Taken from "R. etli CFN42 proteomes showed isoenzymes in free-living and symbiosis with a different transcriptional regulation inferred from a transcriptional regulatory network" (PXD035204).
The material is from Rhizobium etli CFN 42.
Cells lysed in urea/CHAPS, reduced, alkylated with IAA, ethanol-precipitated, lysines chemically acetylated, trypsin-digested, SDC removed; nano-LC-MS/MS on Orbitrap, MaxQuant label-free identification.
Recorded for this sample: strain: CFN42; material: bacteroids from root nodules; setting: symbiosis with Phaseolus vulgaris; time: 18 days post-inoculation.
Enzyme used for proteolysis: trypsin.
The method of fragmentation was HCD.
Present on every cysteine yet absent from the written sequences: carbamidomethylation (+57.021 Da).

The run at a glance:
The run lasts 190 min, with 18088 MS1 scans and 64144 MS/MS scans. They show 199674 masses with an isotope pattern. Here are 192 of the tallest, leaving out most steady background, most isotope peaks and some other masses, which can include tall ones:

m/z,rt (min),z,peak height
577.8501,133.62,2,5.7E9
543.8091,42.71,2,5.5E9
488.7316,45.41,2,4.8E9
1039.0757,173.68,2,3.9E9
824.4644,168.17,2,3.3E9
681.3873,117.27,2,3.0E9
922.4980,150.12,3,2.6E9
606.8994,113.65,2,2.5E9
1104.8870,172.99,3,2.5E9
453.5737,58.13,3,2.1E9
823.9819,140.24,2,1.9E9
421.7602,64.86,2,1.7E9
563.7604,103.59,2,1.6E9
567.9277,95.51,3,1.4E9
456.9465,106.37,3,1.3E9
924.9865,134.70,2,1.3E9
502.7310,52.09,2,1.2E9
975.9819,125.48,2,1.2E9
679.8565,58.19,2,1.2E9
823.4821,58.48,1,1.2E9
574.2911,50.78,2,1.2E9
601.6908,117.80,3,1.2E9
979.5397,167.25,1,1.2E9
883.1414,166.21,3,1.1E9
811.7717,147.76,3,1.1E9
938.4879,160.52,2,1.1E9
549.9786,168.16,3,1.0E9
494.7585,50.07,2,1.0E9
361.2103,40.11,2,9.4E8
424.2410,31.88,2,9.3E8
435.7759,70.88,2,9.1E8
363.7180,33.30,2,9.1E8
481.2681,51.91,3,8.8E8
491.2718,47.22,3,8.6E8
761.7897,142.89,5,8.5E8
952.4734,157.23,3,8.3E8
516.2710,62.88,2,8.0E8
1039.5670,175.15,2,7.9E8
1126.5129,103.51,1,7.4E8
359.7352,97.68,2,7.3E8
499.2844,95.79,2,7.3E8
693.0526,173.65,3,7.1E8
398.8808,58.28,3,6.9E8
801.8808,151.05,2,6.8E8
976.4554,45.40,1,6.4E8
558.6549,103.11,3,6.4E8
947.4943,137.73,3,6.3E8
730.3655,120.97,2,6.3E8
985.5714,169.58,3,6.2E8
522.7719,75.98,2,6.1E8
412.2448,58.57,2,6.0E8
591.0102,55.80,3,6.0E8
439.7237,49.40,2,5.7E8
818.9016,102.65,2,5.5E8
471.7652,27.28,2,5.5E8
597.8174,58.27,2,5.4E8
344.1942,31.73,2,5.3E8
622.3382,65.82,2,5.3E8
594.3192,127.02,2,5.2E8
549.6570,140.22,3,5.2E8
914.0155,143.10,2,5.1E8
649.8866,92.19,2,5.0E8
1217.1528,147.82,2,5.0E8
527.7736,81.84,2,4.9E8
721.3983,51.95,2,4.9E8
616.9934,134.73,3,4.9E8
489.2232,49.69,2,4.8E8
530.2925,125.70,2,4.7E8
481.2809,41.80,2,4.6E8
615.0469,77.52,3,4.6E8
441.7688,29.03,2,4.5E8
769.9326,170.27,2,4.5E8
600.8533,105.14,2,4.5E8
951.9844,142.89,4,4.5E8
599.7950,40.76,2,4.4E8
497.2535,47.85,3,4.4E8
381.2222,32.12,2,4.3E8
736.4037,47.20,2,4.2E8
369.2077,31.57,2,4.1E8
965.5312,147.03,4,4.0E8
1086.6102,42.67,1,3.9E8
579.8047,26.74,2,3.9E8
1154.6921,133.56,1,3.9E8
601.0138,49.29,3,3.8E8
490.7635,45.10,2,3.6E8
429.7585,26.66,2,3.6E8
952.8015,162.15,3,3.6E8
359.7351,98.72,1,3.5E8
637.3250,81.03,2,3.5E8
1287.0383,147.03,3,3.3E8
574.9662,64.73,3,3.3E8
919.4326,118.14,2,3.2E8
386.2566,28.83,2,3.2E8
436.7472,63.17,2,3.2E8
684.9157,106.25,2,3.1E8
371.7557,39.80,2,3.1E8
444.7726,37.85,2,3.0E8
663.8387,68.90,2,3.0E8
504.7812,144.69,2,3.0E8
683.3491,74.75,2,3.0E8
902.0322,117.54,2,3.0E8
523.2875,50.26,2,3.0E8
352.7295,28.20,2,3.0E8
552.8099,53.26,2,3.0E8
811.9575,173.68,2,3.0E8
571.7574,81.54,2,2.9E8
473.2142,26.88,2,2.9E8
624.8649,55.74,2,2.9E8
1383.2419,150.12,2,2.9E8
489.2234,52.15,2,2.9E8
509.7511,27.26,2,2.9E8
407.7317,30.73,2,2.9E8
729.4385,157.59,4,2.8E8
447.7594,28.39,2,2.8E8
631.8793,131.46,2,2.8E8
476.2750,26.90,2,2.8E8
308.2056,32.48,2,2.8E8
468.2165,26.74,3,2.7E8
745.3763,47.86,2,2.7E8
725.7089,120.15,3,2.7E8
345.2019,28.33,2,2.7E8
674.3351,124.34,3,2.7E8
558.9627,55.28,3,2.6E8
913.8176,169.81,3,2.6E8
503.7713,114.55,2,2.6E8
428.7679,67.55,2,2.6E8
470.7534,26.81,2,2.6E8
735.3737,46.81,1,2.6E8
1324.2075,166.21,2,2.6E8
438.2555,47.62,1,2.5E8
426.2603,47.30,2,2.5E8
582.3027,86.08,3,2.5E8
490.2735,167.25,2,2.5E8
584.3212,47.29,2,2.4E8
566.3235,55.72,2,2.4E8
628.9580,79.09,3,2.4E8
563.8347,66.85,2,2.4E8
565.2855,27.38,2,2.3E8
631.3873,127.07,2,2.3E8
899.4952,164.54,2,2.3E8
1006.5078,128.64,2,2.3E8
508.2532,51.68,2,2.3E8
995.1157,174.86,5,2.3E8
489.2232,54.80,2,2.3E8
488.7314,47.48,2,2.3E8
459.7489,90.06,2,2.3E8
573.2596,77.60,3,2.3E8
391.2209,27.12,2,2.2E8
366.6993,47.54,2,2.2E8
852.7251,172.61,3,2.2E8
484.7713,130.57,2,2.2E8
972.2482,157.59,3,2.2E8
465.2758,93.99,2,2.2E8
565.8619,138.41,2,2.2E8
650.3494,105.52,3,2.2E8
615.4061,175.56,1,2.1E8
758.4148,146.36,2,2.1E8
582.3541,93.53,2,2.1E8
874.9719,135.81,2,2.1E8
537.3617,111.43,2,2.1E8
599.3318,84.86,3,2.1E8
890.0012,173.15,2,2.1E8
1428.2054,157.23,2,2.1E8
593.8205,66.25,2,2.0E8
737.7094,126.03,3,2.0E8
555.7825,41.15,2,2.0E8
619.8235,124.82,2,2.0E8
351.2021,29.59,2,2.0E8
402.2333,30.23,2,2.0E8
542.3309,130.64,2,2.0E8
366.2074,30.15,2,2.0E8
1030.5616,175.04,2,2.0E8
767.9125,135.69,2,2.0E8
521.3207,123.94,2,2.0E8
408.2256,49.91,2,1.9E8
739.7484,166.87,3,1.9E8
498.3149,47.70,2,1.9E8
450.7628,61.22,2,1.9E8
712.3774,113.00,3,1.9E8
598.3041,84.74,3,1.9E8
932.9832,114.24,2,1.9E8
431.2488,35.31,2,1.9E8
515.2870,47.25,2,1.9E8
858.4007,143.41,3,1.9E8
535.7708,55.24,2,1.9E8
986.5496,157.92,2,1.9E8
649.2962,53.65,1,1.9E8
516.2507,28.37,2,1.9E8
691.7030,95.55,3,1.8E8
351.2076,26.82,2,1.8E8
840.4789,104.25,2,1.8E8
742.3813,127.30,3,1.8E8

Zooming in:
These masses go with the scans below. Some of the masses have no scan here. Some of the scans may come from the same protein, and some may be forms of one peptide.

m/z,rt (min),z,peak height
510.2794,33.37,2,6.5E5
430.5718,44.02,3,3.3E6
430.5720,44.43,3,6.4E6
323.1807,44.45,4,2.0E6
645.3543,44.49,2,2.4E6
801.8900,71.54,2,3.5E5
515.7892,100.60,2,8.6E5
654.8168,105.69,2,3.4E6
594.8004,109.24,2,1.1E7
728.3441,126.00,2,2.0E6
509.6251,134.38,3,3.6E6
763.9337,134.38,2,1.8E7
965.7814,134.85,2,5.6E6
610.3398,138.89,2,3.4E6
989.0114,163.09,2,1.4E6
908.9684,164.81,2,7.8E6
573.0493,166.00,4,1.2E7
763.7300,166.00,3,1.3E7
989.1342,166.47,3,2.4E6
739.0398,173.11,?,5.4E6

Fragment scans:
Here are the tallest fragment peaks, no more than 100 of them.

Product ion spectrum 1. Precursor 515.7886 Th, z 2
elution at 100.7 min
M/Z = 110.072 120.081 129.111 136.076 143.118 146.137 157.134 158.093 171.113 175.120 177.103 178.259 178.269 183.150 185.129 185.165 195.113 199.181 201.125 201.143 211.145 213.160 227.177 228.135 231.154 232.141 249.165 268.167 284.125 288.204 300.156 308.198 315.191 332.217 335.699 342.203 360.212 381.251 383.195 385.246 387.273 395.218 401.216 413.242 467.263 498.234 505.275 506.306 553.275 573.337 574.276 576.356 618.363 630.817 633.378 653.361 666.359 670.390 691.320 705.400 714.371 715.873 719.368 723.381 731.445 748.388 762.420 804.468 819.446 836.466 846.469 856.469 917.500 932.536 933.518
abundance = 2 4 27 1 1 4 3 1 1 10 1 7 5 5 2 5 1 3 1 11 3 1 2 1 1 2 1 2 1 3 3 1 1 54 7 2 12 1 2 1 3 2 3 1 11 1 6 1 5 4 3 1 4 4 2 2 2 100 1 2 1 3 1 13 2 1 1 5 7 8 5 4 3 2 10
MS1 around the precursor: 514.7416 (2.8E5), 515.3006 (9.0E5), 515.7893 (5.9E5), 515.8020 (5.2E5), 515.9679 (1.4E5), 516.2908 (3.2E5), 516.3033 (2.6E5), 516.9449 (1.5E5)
Best match: PPLGISSFGR
ID confidence: confident, 99%
From: Anthranilate synthase (trpE, Q2K5P4)
Peak labels: y1 = 175.120; y2 = 232.141; y5 = 553.275; y6 = 666.359; y7 = 723.381; y8 = 836.466; y9 = 933.518; y9++ = 467.263; b2 = 195.113; b3 = 308.198; y1-NH3 = 158.093; y8-NH3 = 819.446; b2-H2O = 177.103; imm. F = 120.081

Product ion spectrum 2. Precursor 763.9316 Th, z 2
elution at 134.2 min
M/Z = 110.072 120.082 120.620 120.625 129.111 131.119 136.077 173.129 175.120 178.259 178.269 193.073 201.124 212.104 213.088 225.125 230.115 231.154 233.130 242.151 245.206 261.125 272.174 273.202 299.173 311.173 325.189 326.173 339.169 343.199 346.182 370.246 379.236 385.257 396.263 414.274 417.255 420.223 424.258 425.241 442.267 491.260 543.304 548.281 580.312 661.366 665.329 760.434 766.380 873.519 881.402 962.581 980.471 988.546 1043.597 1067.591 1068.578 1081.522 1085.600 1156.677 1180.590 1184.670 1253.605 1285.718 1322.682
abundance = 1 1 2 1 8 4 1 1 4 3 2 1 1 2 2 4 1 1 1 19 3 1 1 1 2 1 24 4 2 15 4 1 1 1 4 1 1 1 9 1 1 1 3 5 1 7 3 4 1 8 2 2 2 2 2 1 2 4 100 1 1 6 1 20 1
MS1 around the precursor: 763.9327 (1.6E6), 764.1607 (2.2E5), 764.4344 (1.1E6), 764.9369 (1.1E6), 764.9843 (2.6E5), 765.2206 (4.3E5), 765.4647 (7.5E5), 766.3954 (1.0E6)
Best match: LQTVPDLVLGASSAR
ID confidence: confident, 99%
From: Anthranilate synthase (trpE, Q2K5P4)
Peak labels: y1 = 175.120; y4 = 420.223; y5 = 491.260; y6 = 548.281; y7 = 661.366; y8 = 760.434; y9 = 873.519; y10 = 988.546; y11 = 1085.600; y11++ = 543.304; y12 = 1184.670; y13 = 1285.718; b2 = 242.151; b3 = 343.199; b4 = 442.267; y11-H2O = 1067.591; y11-NH3 = 1068.578; b2-NH3 = 225.125; b3-H2O = 325.189; b3-NH3 = 326.173; b4-H2O = 424.258; b4-NH3 = 425.241; a4 = 414.274; int TV-CO = 173.129; int TV = 201.124; int QT-H2O = 212.104; int PD = 213.088; int QT = 230.115

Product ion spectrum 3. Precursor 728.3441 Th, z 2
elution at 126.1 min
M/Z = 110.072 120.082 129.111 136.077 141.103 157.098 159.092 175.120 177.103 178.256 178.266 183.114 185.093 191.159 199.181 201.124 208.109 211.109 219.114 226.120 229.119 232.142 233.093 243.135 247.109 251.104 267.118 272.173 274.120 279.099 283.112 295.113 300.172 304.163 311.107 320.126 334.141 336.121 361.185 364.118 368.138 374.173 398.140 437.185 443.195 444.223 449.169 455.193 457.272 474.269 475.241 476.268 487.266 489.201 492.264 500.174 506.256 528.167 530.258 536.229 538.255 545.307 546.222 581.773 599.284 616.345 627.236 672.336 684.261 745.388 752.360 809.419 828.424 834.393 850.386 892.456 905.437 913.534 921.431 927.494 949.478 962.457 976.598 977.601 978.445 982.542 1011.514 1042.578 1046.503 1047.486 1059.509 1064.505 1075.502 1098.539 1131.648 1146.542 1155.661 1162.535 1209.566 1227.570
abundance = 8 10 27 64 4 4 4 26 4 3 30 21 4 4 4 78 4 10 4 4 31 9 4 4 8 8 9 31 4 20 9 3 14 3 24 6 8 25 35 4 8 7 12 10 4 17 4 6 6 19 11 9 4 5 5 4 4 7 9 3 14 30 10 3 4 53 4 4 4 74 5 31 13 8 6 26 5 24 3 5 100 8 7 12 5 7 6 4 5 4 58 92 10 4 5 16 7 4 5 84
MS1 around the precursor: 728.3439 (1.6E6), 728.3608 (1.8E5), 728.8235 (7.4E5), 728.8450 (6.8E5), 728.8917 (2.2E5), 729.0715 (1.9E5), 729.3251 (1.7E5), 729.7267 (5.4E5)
Best match: EVYDGFEAAIGER
ID confidence: confident, 99%
From: Translocase transmembrane protein (RHE_CH00008, Q2KE94)
Peak labels: y1 = 175.120; y2 = 304.163; y3 = 361.185; y4 = 474.269; y5 = 545.307; y6 = 616.345; y7 = 745.388; y8 = 892.456; y9 = 949.478; y9++ = 475.241; y10 = 1064.505; y11 = 1227.570; b2 = 229.119; y10-H2O = 1046.503; y10-NH3 = 1047.486; y11-H2O = 1209.566; b2-H2O = 211.109; b3-H2O = 374.173; b4-H2O = 489.201; b5-H2O = 546.222; a2 = 201.124; int YD-CO = 251.104; int YD = 279.099; int DGF = 320.126; int GFE = 334.141; int YDG = 336.121; int DGFE = 449.169; imm. F = 120.082; imm. Y = 136.077

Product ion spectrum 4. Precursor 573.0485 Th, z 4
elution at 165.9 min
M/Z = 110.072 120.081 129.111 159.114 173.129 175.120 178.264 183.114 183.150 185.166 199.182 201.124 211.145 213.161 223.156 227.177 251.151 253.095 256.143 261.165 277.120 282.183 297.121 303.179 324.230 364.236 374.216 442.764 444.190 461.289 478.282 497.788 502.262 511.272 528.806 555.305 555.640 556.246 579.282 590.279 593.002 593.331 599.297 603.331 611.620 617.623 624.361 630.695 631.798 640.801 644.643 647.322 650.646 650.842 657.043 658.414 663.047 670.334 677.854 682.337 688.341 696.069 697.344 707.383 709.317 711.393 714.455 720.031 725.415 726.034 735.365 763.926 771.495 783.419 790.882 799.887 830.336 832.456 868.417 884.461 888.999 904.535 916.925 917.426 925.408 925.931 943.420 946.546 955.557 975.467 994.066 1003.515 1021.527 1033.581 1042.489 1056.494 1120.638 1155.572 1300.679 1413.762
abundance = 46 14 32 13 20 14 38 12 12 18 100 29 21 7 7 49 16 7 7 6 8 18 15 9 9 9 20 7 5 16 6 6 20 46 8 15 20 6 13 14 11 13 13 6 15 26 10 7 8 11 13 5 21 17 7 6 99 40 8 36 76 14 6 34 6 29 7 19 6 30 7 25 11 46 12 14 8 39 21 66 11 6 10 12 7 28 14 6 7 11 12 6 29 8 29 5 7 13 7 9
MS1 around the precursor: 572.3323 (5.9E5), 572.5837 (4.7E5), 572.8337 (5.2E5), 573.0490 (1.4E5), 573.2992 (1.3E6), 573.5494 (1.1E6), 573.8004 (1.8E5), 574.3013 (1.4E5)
Best match: ILLVDHEDSFVHTLANYFR
ID confidence: confident, 99%
From: Anthranilate synthase (trpE, Q2K5P4)
Peak labels: y1 = 175.120; y4 = 599.297; y5 = 670.334; y6 = 783.419; y7 = 884.461; y8 = 1021.527; y8++ = 511.272; y11++ = 677.854; y12++ = 735.365; y13++ = 799.887; y14++ = 868.417; y14+++ = 579.282; y15++ = 925.931; y15+++ = 617.623; y16++ = 975.467; y16+++ = 650.646; y17+++ = 688.341; y18+++ = 726.034; b2 = 227.177; y8-H2O = 1003.515; y8-H2O++ = 502.262; y13-H2O++ = 790.882; y15-H2O++ = 916.925; y15-NH3++ = 917.426; a2 = 199.182; int LV-CO = 185.166; int LV = 213.161; int DH = 253.095; imm. H = 110.072; imm. F = 120.081

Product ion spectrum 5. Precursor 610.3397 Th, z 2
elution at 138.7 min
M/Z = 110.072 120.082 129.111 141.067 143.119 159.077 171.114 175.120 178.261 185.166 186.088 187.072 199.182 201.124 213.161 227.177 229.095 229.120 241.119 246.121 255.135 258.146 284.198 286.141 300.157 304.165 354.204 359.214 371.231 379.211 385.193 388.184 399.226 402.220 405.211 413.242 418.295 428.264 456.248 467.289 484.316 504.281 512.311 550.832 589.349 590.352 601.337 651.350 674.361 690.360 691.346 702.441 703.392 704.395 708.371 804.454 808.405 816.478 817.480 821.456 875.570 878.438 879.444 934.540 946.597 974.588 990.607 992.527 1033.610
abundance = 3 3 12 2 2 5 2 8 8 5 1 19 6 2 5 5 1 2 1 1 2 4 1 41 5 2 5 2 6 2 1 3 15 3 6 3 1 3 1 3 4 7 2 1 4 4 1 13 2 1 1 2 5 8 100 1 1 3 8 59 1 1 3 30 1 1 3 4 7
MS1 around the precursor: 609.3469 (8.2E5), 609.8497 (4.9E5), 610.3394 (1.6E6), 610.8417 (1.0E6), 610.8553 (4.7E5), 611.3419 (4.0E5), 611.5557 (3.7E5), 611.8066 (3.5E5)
Best match: GEVLLGFVTER
ID confidence: confident, 99%
From: Anthranilate synthase (trpE, Q2K5P4)
Peak labels: y1 = 175.120; y2 = 304.165; y3 = 405.211; y4 = 504.281; y5 = 651.350; y6 = 708.371; y7 = 821.456; y8 = 934.540; y9 = 1033.610; b2 = 187.072; b3 = 286.141; b4 = 399.226; b5 = 512.311; y3-NH3 = 388.184; y6-H2O = 690.360; y6-NH3 = 691.346; a2 = 159.077; a3 = 258.146; a4 = 371.231; a5 = 484.316; prec-H2O++ = 601.337; int LG-CO = 143.119; int LG = 171.114; int VL-CO = 185.166; int LL-CO = 199.182; int VT = 201.124; int VL = 213.161; int LL = 227.177; int EV = 229.120; int LLG = 284.198; imm. F = 120.082

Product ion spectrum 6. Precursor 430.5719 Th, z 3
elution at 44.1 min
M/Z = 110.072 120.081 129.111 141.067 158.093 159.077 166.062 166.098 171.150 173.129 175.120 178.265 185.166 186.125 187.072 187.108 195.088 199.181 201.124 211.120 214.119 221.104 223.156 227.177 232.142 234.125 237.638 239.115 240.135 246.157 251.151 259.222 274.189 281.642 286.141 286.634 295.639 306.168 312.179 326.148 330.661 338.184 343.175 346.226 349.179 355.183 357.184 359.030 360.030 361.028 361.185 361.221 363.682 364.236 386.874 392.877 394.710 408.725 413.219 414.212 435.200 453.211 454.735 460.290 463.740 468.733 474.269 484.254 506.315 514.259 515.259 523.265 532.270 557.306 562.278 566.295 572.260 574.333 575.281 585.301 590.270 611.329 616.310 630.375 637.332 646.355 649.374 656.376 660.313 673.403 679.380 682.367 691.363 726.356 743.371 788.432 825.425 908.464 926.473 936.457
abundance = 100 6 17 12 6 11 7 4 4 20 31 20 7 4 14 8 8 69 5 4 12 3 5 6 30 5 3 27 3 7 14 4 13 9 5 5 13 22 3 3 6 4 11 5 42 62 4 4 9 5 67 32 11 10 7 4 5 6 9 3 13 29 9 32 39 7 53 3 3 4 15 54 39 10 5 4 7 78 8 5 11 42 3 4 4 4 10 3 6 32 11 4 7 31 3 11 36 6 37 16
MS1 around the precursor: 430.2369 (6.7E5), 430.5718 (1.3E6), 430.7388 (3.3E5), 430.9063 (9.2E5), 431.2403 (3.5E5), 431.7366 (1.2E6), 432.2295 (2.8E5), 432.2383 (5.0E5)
Best match: LIHTVDHIEGR
ID confidence: confident, 99%
From: Anthranilate synthase (trpE, Q2K5P4)
Peak labels: y1 = 175.120; y2 = 232.142; y3 = 361.185; y4 = 474.269; y4++ = 237.638; y5 = 611.329; y5++ = 306.168; y6 = 726.356; y6++ = 363.682; y7 = 825.425; y7++ = 413.219; y8 = 926.473; y8++ = 463.740; y9++ = 532.270; y9+++ = 355.183; y10+++ = 392.877; b2 = 227.177; b3 = 364.236; b6 = 679.380; b7++ = 408.725; y1-NH3 = 158.093; y3-H2O = 343.175; y8-H2O = 908.464; y8-H2O++ = 454.735; y9-H2O++ = 523.265; b3-H2O = 346.226; a2 = 199.181; int TV-CO = 173.129; int TV = 201.124; int HT-CO = 211.120; int HT-H2O = 221.104; int IH-CO = 223.156; int HT = 239.115; int IH = 251.151; int HTV = 338.184; int HTVD = 453.211; imm. H = 110.072
Likely also present: ADVNVSVR [z=2] - b2 = 187.072; y2 = 274.189; b3 = 286.141; y3 = 361.221; y4 = 460.290; y5 = 574.333; y6 = 673.403; y7 = 788.432

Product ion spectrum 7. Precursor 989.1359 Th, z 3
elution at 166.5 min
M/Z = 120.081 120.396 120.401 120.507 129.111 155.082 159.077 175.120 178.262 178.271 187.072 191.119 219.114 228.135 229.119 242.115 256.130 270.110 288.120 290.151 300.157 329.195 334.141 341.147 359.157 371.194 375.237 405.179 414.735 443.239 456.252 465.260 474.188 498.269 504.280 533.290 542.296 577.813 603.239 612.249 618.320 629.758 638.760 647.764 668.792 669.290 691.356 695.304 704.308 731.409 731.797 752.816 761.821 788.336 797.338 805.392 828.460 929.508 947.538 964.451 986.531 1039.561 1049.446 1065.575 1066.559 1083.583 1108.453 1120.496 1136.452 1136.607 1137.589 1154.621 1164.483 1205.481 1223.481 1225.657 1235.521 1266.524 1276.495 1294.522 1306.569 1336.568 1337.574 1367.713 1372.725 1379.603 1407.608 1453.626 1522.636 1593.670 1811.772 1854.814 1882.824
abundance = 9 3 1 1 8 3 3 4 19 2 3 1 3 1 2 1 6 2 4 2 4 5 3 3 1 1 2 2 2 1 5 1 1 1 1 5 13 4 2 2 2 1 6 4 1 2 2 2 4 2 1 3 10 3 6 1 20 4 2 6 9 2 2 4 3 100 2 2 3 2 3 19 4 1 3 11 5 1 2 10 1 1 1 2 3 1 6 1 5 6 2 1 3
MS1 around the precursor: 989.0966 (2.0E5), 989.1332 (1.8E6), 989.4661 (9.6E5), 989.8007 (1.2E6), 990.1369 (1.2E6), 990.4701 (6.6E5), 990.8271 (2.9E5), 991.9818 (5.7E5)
Best match: DATADDEDRFSAIDAFAAPGTPLNESLR
ID confidence: confident, 99%
From: Translocase transmembrane protein (RHE_CH00008, Q2KE94)
Peak labels: y1 = 175.120; y3 = 375.237; y4 = 504.280; y5 = 618.320; y6 = 731.409; y7 = 828.460; y7++ = 414.735; y8 = 929.508; y8++ = 465.260; y9 = 986.531; y10 = 1083.583; y10++ = 542.296; y11 = 1154.621; y11++ = 577.813; y12 = 1225.657; y13 = 1372.725; b2 = 187.072; b3 = 288.120; b4 = 359.157; b5 = 474.188; b10 = 1136.452; b11 = 1223.481; b11++ = 612.249; b12 = 1294.522; b12++ = 647.764; b13 = 1407.608; b13++ = 704.308; b14 = 1522.636; b14++ = 761.821; b15 = 1593.670; b15++ = 797.338; b17 = 1811.772; b18 = 1882.824; y8-H2O++ = 456.252; y10-H2O = 1065.575; y10-NH3 = 1066.559; y10-H2O++ = 533.290; y11-H2O = 1136.607; y11-NH3 = 1137.589; b3-H2O = 270.110; b4-H2O = 341.147; b11-H2O = 1205.481; b11-H2O++ = 603.239; b12-H2O++ = 638.760; b13-H2O++ = 695.304; b14-H2O++ = 752.816; b15-H2O++ = 788.336; a2 = 159.077; a10 = 1108.453; a12 = 1266.524; a18 = 1854.814; int PG = 155.082; int AF-CO = 191.119; int AF = 219.114; int LN = 228.135; int ID = 229.119; int PGT = 256.130; int AFA = 290.151; int AID = 300.157; int DAF = 334.141; int AIDA = 371.194; int DAFA = 405.179; imm. F = 120.081

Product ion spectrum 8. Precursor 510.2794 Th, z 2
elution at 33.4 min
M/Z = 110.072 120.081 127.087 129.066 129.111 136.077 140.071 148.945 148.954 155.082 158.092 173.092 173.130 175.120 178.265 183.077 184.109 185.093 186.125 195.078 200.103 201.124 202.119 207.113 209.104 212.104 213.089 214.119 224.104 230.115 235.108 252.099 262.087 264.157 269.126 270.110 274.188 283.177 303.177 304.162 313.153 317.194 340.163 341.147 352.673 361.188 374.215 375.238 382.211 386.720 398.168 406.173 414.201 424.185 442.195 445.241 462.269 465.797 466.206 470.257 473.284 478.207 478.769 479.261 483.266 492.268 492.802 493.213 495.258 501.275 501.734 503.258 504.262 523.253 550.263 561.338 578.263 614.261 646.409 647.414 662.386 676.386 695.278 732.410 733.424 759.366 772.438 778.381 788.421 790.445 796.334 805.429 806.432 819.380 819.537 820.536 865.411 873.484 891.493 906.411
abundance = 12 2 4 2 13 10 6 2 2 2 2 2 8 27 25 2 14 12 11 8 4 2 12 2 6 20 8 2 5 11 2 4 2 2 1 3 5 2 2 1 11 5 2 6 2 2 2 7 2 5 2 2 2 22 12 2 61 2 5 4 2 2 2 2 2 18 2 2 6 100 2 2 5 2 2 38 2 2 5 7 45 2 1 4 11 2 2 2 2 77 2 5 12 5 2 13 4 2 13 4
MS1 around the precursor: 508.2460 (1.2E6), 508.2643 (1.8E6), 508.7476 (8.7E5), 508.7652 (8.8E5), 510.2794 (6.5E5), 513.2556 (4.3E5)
Best match: QTGATVSTVR
ID confidence: confident, 99%
From: Anthranilate synthase (trpE, Q2K5P4)
Peak labels: y1 = 175.120; y2 = 274.188; y3 = 375.238; y4 = 462.269; y5 = 561.338; y6 = 662.386; y7 = 733.424; y8 = 790.445; y9 = 891.493; b2 = 230.115; y1-NH3 = 158.092; y4-NH3 = 445.241; y8-H2O = 772.438; y8-H2O++ = 386.720; y9-H2O = 873.484; b2-H2O = 212.104; b2-NH3 = 213.089; b3-H2O = 269.126; b3-NH3 = 270.110; b4-H2O = 340.163; b4-NH3 = 341.147; b5-NH3 = 442.195; a2 = 202.119; prec-H2O++ = 501.275; int GA = 129.066; int AT-H2O = 155.082; int AT = 173.092; int TV-CO = 173.130; int TV = 201.124

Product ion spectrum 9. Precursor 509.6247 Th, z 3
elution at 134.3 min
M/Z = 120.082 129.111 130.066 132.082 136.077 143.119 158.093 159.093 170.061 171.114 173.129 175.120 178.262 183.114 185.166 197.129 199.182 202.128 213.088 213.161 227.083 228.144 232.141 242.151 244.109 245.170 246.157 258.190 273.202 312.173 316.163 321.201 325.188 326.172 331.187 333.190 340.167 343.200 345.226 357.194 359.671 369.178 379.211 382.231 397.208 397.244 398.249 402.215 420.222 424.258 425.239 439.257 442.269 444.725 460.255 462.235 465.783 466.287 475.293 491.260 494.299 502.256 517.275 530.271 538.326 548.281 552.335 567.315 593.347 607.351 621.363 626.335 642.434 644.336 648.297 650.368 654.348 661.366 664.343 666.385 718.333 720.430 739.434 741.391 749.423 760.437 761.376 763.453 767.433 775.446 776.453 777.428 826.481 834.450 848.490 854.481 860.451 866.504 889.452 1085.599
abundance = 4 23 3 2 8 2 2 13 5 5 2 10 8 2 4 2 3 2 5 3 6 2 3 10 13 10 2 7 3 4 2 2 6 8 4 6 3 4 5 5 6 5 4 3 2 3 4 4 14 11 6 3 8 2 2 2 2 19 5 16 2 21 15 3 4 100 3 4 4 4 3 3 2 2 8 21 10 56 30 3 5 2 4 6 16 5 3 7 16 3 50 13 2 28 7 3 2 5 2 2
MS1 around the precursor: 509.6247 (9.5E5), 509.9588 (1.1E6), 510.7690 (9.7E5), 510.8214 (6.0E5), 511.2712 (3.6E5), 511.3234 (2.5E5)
The same neutral mass as scan 2, at another charge and at about the same time. The peaks in common include that scan's b4, y1, y4, y5, y6, y7, y8 and y11.
Best match: LQTVPDLVLGASSAR
ID confidence: confident, 99%
From: Anthranilate synthase (trpE, Q2K5P4)
Peak labels: y1 = 175.120; y2 = 246.157; y3 = 333.190; y4 = 420.222; y5 = 491.260; y6 = 548.281; y7 = 661.366; y7++ = 331.187; y8 = 760.437; y11 = 1085.599; b2 = 242.151; b3 = 343.200; b4 = 442.269; b6 = 654.348; b7 = 767.433; b8 = 866.504; y1-NH3 = 158.093; y3-NH3 = 316.163; y4-H2O = 402.215; y6-H2O = 530.271; y7-NH3 = 644.336; b3-H2O = 325.188; b3-NH3 = 326.172; b4-H2O = 424.258; b4-NH3 = 425.239; b7-H2O = 749.423; b8-H2O = 848.490; a7 = 739.434; int LG-CO = 143.119; int LG = 171.114; int LV-CO = 185.166; int VP = 197.129; int PD = 213.088; int LV = 213.161; int PDLVL = 538.326

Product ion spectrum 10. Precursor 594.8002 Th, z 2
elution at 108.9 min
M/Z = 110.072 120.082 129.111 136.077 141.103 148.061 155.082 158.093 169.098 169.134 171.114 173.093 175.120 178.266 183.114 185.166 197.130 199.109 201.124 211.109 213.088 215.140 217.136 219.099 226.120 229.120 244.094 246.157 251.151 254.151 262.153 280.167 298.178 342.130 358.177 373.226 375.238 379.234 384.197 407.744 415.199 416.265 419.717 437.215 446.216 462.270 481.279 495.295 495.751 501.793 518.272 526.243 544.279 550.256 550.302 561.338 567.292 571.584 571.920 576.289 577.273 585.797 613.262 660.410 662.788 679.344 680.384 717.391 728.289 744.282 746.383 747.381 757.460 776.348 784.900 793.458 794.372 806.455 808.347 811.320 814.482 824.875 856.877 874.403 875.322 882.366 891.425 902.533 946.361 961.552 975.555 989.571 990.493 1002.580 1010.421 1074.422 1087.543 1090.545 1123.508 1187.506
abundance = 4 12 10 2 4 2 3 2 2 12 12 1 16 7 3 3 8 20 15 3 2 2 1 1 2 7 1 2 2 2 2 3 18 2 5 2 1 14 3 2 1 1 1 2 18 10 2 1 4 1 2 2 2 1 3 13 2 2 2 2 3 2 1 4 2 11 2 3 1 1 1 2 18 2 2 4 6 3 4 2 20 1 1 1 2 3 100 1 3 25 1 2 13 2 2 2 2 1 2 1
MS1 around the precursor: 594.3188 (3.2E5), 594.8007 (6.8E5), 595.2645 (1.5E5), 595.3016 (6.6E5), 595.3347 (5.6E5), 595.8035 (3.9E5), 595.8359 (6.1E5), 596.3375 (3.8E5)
Best match: TPVPDEIFDR
ID confidence: confident, 99%
From: Anthranilate synthase (trpE, Q2K5P4)
Peak labels: y1 = 175.120; y3 = 437.215; y4 = 550.302; y5 = 679.344; y6 = 794.372; y7 = 891.425; y7++ = 446.216; y8 = 990.493; y8++ = 495.751; y9 = 1087.543; y9++ = 544.279; b2 = 199.109; b3 = 298.178; y1-NH3 = 158.093; y7-NH3 = 874.403; b3-H2O = 280.167; a2 = 171.114; prec-H2O++ = 585.797; int PV-CO = 169.134; int PV = 197.130; int PD = 213.088; int PDE = 342.130; imm. F = 120.082
Likely also present: APGYAHLQAM[+15.9949]DFMCR [z=3] - b2 = 169.098; b3 = 226.120; y4 = 613.262; y5 = 728.289; y6 = 875.322; y7 = 946.361; y8 = 1074.422; y9 = 1187.506

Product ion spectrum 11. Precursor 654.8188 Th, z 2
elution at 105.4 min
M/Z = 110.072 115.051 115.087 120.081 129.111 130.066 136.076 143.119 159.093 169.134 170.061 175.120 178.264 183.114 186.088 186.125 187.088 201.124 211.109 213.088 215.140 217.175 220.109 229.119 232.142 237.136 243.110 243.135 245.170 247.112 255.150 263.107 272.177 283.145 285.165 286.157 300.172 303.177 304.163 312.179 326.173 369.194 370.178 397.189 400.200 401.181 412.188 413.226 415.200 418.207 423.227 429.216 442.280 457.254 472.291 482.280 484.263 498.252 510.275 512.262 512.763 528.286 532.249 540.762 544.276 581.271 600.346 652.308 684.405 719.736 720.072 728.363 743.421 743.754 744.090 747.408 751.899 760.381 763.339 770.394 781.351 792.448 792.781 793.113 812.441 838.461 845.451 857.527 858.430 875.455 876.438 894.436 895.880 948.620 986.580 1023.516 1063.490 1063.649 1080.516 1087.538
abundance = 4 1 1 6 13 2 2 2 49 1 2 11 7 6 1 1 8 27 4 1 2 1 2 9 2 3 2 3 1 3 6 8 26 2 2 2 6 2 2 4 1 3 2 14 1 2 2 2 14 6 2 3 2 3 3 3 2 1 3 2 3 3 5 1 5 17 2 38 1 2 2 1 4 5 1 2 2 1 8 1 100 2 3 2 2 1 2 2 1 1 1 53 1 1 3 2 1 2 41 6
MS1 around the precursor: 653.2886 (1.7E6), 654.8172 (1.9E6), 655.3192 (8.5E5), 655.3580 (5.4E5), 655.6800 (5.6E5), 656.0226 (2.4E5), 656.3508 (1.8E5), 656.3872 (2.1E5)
Best match: EVWIEAYNER
ID confidence: confident, 99%
From: Anthranilate synthase (trpE, Q2K5P4)
Peak labels: y1 = 175.120; y2 = 304.163; y3 = 418.207; y4 = 581.271; y5 = 652.308; y6 = 781.351; y7 = 894.436; y8 = 1080.516; y8++ = 540.762; b2 = 229.119; b3 = 415.200; b4 = 528.286; b6 = 728.363; y3-H2O = 400.200; y3-NH3 = 401.181; y6-H2O = 763.339; y8-NH3 = 1063.490; y8-NH3++ = 532.249; b2-H2O = 211.109; b3-H2O = 397.189; b4-H2O = 510.275; a2 = 201.124; int IE-CO = 215.140; int IE = 243.135; int WI-CO = 272.177; int VW = 286.157; int WI = 300.172; int WIE = 429.216; imm. Y = 136.076; imm. W = 159.093

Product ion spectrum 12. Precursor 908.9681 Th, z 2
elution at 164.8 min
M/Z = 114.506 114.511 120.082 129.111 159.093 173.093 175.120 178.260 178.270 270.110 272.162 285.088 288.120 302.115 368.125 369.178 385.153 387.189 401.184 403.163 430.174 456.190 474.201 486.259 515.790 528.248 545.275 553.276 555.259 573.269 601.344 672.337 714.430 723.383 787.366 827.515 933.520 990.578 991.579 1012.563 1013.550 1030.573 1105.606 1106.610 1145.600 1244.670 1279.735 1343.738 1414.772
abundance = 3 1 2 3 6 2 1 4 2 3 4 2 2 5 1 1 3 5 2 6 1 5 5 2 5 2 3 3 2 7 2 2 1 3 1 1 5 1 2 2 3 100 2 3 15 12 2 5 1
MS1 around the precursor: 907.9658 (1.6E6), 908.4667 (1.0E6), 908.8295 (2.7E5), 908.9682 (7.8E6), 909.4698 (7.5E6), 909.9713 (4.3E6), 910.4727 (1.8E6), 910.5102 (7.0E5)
Against scan 1, this peptide measures about 786.36 Da heavier. Shared peaks include that scan's y1, y5, y7 and y9.
Best match: WDTAVVDPPLGISSFGR
ID confidence: confident, 99%
From: Anthranilate synthase (trpE, Q2K5P4)
Peak labels: y1 = 175.120; y5 = 553.276; y7 = 723.383; y9 = 933.520; y10 = 1030.573; y10++ = 515.790; y11 = 1145.600; y12 = 1244.670; y13 = 1343.738; y14 = 1414.772; b2 = 302.115; b3 = 403.163; b4 = 474.201; b5 = 573.269; b6 = 672.337; b7 = 787.366; y10-H2O = 1012.563; y10-NH3 = 1013.550; b3-H2O = 385.153; b4-H2O = 456.190; b5-H2O = 555.259; a5 = 545.275; int TA = 173.093; int DTA-H2O = 270.110; int TAV = 272.162; int DTA = 288.120; int DTAV = 387.189; imm. F = 120.082; imm. W = 159.093

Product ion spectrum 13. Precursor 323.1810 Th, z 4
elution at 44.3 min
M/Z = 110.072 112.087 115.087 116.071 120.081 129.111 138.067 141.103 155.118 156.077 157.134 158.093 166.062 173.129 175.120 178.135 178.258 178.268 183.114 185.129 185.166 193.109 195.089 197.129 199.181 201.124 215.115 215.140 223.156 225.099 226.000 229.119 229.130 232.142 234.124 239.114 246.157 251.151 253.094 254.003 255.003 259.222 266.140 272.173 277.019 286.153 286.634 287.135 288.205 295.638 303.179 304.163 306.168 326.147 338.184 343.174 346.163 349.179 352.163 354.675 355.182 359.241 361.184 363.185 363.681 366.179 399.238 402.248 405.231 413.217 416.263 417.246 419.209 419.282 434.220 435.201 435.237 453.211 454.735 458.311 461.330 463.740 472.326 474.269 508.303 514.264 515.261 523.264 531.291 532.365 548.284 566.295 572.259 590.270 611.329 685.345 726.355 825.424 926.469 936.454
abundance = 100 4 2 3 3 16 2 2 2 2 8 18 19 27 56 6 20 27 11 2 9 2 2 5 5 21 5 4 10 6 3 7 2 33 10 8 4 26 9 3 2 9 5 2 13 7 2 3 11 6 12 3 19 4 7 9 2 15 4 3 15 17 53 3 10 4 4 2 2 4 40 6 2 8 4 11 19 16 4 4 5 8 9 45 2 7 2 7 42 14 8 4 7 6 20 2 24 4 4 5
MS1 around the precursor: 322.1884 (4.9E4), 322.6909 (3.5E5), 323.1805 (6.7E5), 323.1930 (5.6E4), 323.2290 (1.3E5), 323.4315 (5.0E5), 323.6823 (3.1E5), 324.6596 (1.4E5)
Same neutral mass as scan 6, at another charge and at about the same time. Recurring here: scan 6's y5++, y6, y6++, y7, y7++, y8, y8++ and y9+++.
Best match: LIHTVDHIEGR
ID confidence: confident, 99%
From: Anthranilate synthase (trpE, Q2K5P4)
Peak labels: y1 = 175.120; y2 = 232.142; y3 = 361.184; y4 = 474.269; y5 = 611.329; y5++ = 306.168; y6 = 726.355; y6++ = 363.681; y7 = 825.424; y7++ = 413.217; y8 = 926.469; y8++ = 463.740; y9+++ = 355.182; y1-NH3 = 158.093; y2-NH3 = 215.115; y3-H2O = 343.174; y6-H2O++ = 354.675; y8-H2O++ = 454.735; y9-H2O++ = 523.264; a2 = 199.181; int TV-CO = 173.129; int TV-H2O = 183.114; int TV = 201.124; int IH-CO = 223.156; int DH-CO = 225.099; int HT = 239.114; int IH = 251.151; int DH = 253.094; int HTV = 338.184; int VDH = 352.163; int DHI = 366.179; int HTVD = 453.211; imm. H = 110.072; imm. R-NH3 = 112.087

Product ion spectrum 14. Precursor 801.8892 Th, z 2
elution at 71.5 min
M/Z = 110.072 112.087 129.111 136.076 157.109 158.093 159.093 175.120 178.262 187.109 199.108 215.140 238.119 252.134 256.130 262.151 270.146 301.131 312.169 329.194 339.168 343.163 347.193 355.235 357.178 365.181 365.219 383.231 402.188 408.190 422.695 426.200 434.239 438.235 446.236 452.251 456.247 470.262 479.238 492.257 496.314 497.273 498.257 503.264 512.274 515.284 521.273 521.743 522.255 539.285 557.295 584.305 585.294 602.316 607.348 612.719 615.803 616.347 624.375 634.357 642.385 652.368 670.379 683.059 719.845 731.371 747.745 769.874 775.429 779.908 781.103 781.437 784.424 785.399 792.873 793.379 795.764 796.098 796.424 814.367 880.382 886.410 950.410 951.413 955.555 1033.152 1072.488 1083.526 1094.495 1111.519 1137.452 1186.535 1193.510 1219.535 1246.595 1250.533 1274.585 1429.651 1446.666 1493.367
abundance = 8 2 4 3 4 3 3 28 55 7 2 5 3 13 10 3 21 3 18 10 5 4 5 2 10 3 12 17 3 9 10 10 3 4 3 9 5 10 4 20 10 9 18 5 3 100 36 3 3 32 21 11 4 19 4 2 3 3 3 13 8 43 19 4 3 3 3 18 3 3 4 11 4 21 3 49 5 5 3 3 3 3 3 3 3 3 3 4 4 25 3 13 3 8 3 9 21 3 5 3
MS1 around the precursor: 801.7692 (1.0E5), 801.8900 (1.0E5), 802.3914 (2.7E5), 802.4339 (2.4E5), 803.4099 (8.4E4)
Best match: RGAVFSSNYEYPGR
ID confidence: probable, 90%
From: Anthranilate synthase (trpE, Q2K5P4)
Peak labels: y1 = 175.120; y3 = 329.194; y4 = 492.257; y10 = 1219.535; y13 = 1446.666; b10 = 1111.519; b11 = 1274.585; y1-H2O = 157.109; y1-NH3 = 158.093; y3-NH3 = 312.169; y13-NH3 = 1429.651; b10-NH3 = 1094.495; a10 = 1083.526; a11 = 1246.595; prec-NH3++ = 793.379; imm. R-NH3 = 112.087; imm. Y = 136.076

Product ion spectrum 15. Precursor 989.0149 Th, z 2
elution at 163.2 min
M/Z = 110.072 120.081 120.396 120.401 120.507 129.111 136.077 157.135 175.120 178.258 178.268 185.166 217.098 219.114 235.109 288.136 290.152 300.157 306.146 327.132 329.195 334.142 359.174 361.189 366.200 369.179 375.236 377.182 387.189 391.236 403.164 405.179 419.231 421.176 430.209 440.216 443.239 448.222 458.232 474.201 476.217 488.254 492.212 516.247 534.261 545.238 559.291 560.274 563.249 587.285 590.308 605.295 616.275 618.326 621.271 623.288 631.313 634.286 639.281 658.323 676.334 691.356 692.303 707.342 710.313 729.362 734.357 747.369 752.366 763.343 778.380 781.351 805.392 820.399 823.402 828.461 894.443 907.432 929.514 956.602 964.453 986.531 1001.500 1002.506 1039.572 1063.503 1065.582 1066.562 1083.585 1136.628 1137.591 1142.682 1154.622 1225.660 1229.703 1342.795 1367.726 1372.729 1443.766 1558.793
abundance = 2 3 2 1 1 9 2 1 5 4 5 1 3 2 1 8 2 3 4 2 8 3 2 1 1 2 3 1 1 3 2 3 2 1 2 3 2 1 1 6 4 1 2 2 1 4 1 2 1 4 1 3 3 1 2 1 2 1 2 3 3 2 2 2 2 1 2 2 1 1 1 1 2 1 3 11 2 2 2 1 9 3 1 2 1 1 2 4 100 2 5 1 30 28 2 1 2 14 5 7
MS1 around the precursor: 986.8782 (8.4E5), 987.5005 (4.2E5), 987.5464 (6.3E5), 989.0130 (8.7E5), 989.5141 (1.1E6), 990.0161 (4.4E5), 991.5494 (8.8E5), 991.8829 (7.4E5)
Relative to scan 7, the neutral mass is about 988.37 Da lighter. Recurring here: that scan's y5, y7, y8, y9, y10, y11, y12 and y13. Shifted by that mass: that scan's b11 to 235.109 (b2 here), b12 to 306.146 (b3 here), b13 to 419.231 (b4 here), b14 to 534.261 (b5 here), b15 to 605.295 (b6 here).
Best match: FSAIDAFAAPGTPLNESLR
ID confidence: confident, 99%
From: Translocase transmembrane protein (RHE_CH00008, Q2KE94)
Peak labels: y1 = 175.120; y3 = 375.236; y5 = 618.326; y7 = 828.461; y8 = 929.514; y9 = 986.531; y10 = 1083.585; y11 = 1154.622; y12 = 1225.660; y13 = 1372.729; y14 = 1443.766; y15 = 1558.793; b2 = 235.109; b3 = 306.146; b4 = 419.231; b5 = 534.261; b6 = 605.295; b7 = 752.366; b8 = 823.402; b9 = 894.443; y10-H2O = 1065.582; y10-NH3 = 1066.562; y11-NH3 = 1137.591; b2-H2O = 217.098; b3-H2O = 288.136; b5-H2O = 516.247; b6-H2O = 587.285; b7-H2O = 734.357; b8-H2O = 805.392; a4 = 391.236; int AF = 219.114; int AFA = 290.152; int AID = 300.157; int DAF = 334.142; int AFAA = 361.189; int SAID = 387.189; int DAFA = 405.179; imm. F = 120.081

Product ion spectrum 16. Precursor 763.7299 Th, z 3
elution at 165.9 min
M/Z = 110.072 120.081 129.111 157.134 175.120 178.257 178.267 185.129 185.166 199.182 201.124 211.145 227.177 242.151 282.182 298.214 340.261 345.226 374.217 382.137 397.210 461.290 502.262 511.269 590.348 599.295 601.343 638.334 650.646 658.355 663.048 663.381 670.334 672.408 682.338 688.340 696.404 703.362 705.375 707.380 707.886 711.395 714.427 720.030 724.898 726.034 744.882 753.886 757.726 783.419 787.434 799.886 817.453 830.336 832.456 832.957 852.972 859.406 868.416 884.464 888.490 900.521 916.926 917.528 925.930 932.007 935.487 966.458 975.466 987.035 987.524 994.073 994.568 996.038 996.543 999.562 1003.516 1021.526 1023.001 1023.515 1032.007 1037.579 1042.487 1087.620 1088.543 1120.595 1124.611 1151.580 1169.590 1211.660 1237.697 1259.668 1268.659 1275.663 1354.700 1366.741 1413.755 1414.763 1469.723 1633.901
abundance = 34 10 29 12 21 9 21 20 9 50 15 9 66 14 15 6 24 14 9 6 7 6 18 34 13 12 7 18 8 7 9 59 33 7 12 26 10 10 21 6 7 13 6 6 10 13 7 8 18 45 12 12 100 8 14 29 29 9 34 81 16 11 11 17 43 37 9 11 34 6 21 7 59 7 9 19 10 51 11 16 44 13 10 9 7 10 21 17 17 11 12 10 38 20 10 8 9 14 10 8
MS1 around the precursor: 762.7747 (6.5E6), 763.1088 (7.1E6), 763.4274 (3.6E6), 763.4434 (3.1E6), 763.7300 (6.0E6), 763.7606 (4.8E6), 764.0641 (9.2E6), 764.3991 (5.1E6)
The same neutral mass as scan 4, at another charge and at about the same time. The peaks in common include that scan's y8++, y13++, y14++, y15++, y16++, y16+++, y17+++ and y18+++.
Best match: ILLVDHEDSFVHTLANYFR
ID confidence: confident, 99%
From: Anthranilate synthase (trpE, Q2K5P4)
Peak labels: y1 = 175.120; y4 = 599.295; y5 = 670.334; y6 = 783.419; y7 = 884.464; y8 = 1021.526; y8++ = 511.269; y9 = 1120.595; y11 = 1354.700; y12 = 1469.723; y13++ = 799.886; y14++ = 868.416; y15++ = 925.930; y16++ = 975.466; y16+++ = 650.646; y17++ = 1032.007; y17+++ = 688.340; y18++ = 1088.543; y18+++ = 726.034; b2 = 227.177; b3 = 340.261; b8 = 935.487; b10 = 1169.590; b11 = 1268.659; b12++ = 703.362; b13++ = 753.886; y8-H2O = 1003.516; y8-H2O++ = 502.262; y14-H2O++ = 859.406; y15-H2O++ = 916.926; y16-H2O++ = 966.458; y17-H2O++ = 1023.001; b10-H2O = 1151.580; b13-H2O++ = 744.882; a2 = 199.182; prec-H2O+++ = 757.726; int LA-CO = 157.134; int LA = 185.129; int DHE = 382.137; imm. H = 110.072; imm. F = 120.081

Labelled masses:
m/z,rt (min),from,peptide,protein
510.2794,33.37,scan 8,QTGATVSTVR,trpE
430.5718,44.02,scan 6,LIHTVDHIEGR,trpE
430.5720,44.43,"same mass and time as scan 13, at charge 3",LIHTVDHIEGR,trpE
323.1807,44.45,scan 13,LIHTVDHIEGR,trpE
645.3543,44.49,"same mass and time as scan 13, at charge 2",LIHTVDHIEGR,trpE
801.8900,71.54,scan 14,RGAVFSSNYEYPGR,trpE
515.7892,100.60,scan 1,PPLGISSFGR,trpE
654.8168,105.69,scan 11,EVWIEAYNER,trpE
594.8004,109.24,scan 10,TPVPDEIFDR,trpE
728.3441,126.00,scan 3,EVYDGFEAAIGER,Translocase transmembrane protein (Q2KE94)
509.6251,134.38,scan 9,LQTVPDLVLGASSAR,trpE
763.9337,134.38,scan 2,LQTVPDLVLGASSAR,trpE
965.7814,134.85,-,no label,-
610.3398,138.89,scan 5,GEVLLGFVTER,trpE
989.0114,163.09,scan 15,FSAIDAFAAPGTPLNESLR,Translocase transmembrane protein (Q2KE94)
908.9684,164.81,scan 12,WDTAVVDPPLGISSFGR,trpE
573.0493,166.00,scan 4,ILLVDHEDSFVHTLANYFR,trpE
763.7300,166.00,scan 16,ILLVDHEDSFVHTLANYFR,trpE
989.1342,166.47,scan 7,DATADDEDRFSAIDAFAAPGTPLNESLR,Translocase transmembrane protein (Q2KE94)
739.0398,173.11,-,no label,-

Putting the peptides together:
- Scans 1, 2, 4, 5, 6, 8, 9, 10, 11, 12, 13, 14 and 16: 10 peptides of Anthranilate synthase (trpE, Q2K5P4). These scans cover residues 45-58, 62-114, 393-403 and 531-569 of its 729 residues.
- Scans 3, 7 and 15: 3 peptides of Translocase transmembrane protein (RHE_CH00008, Q2KE94). These scans cover residues 63-90 and 134-146 of its 234 residues.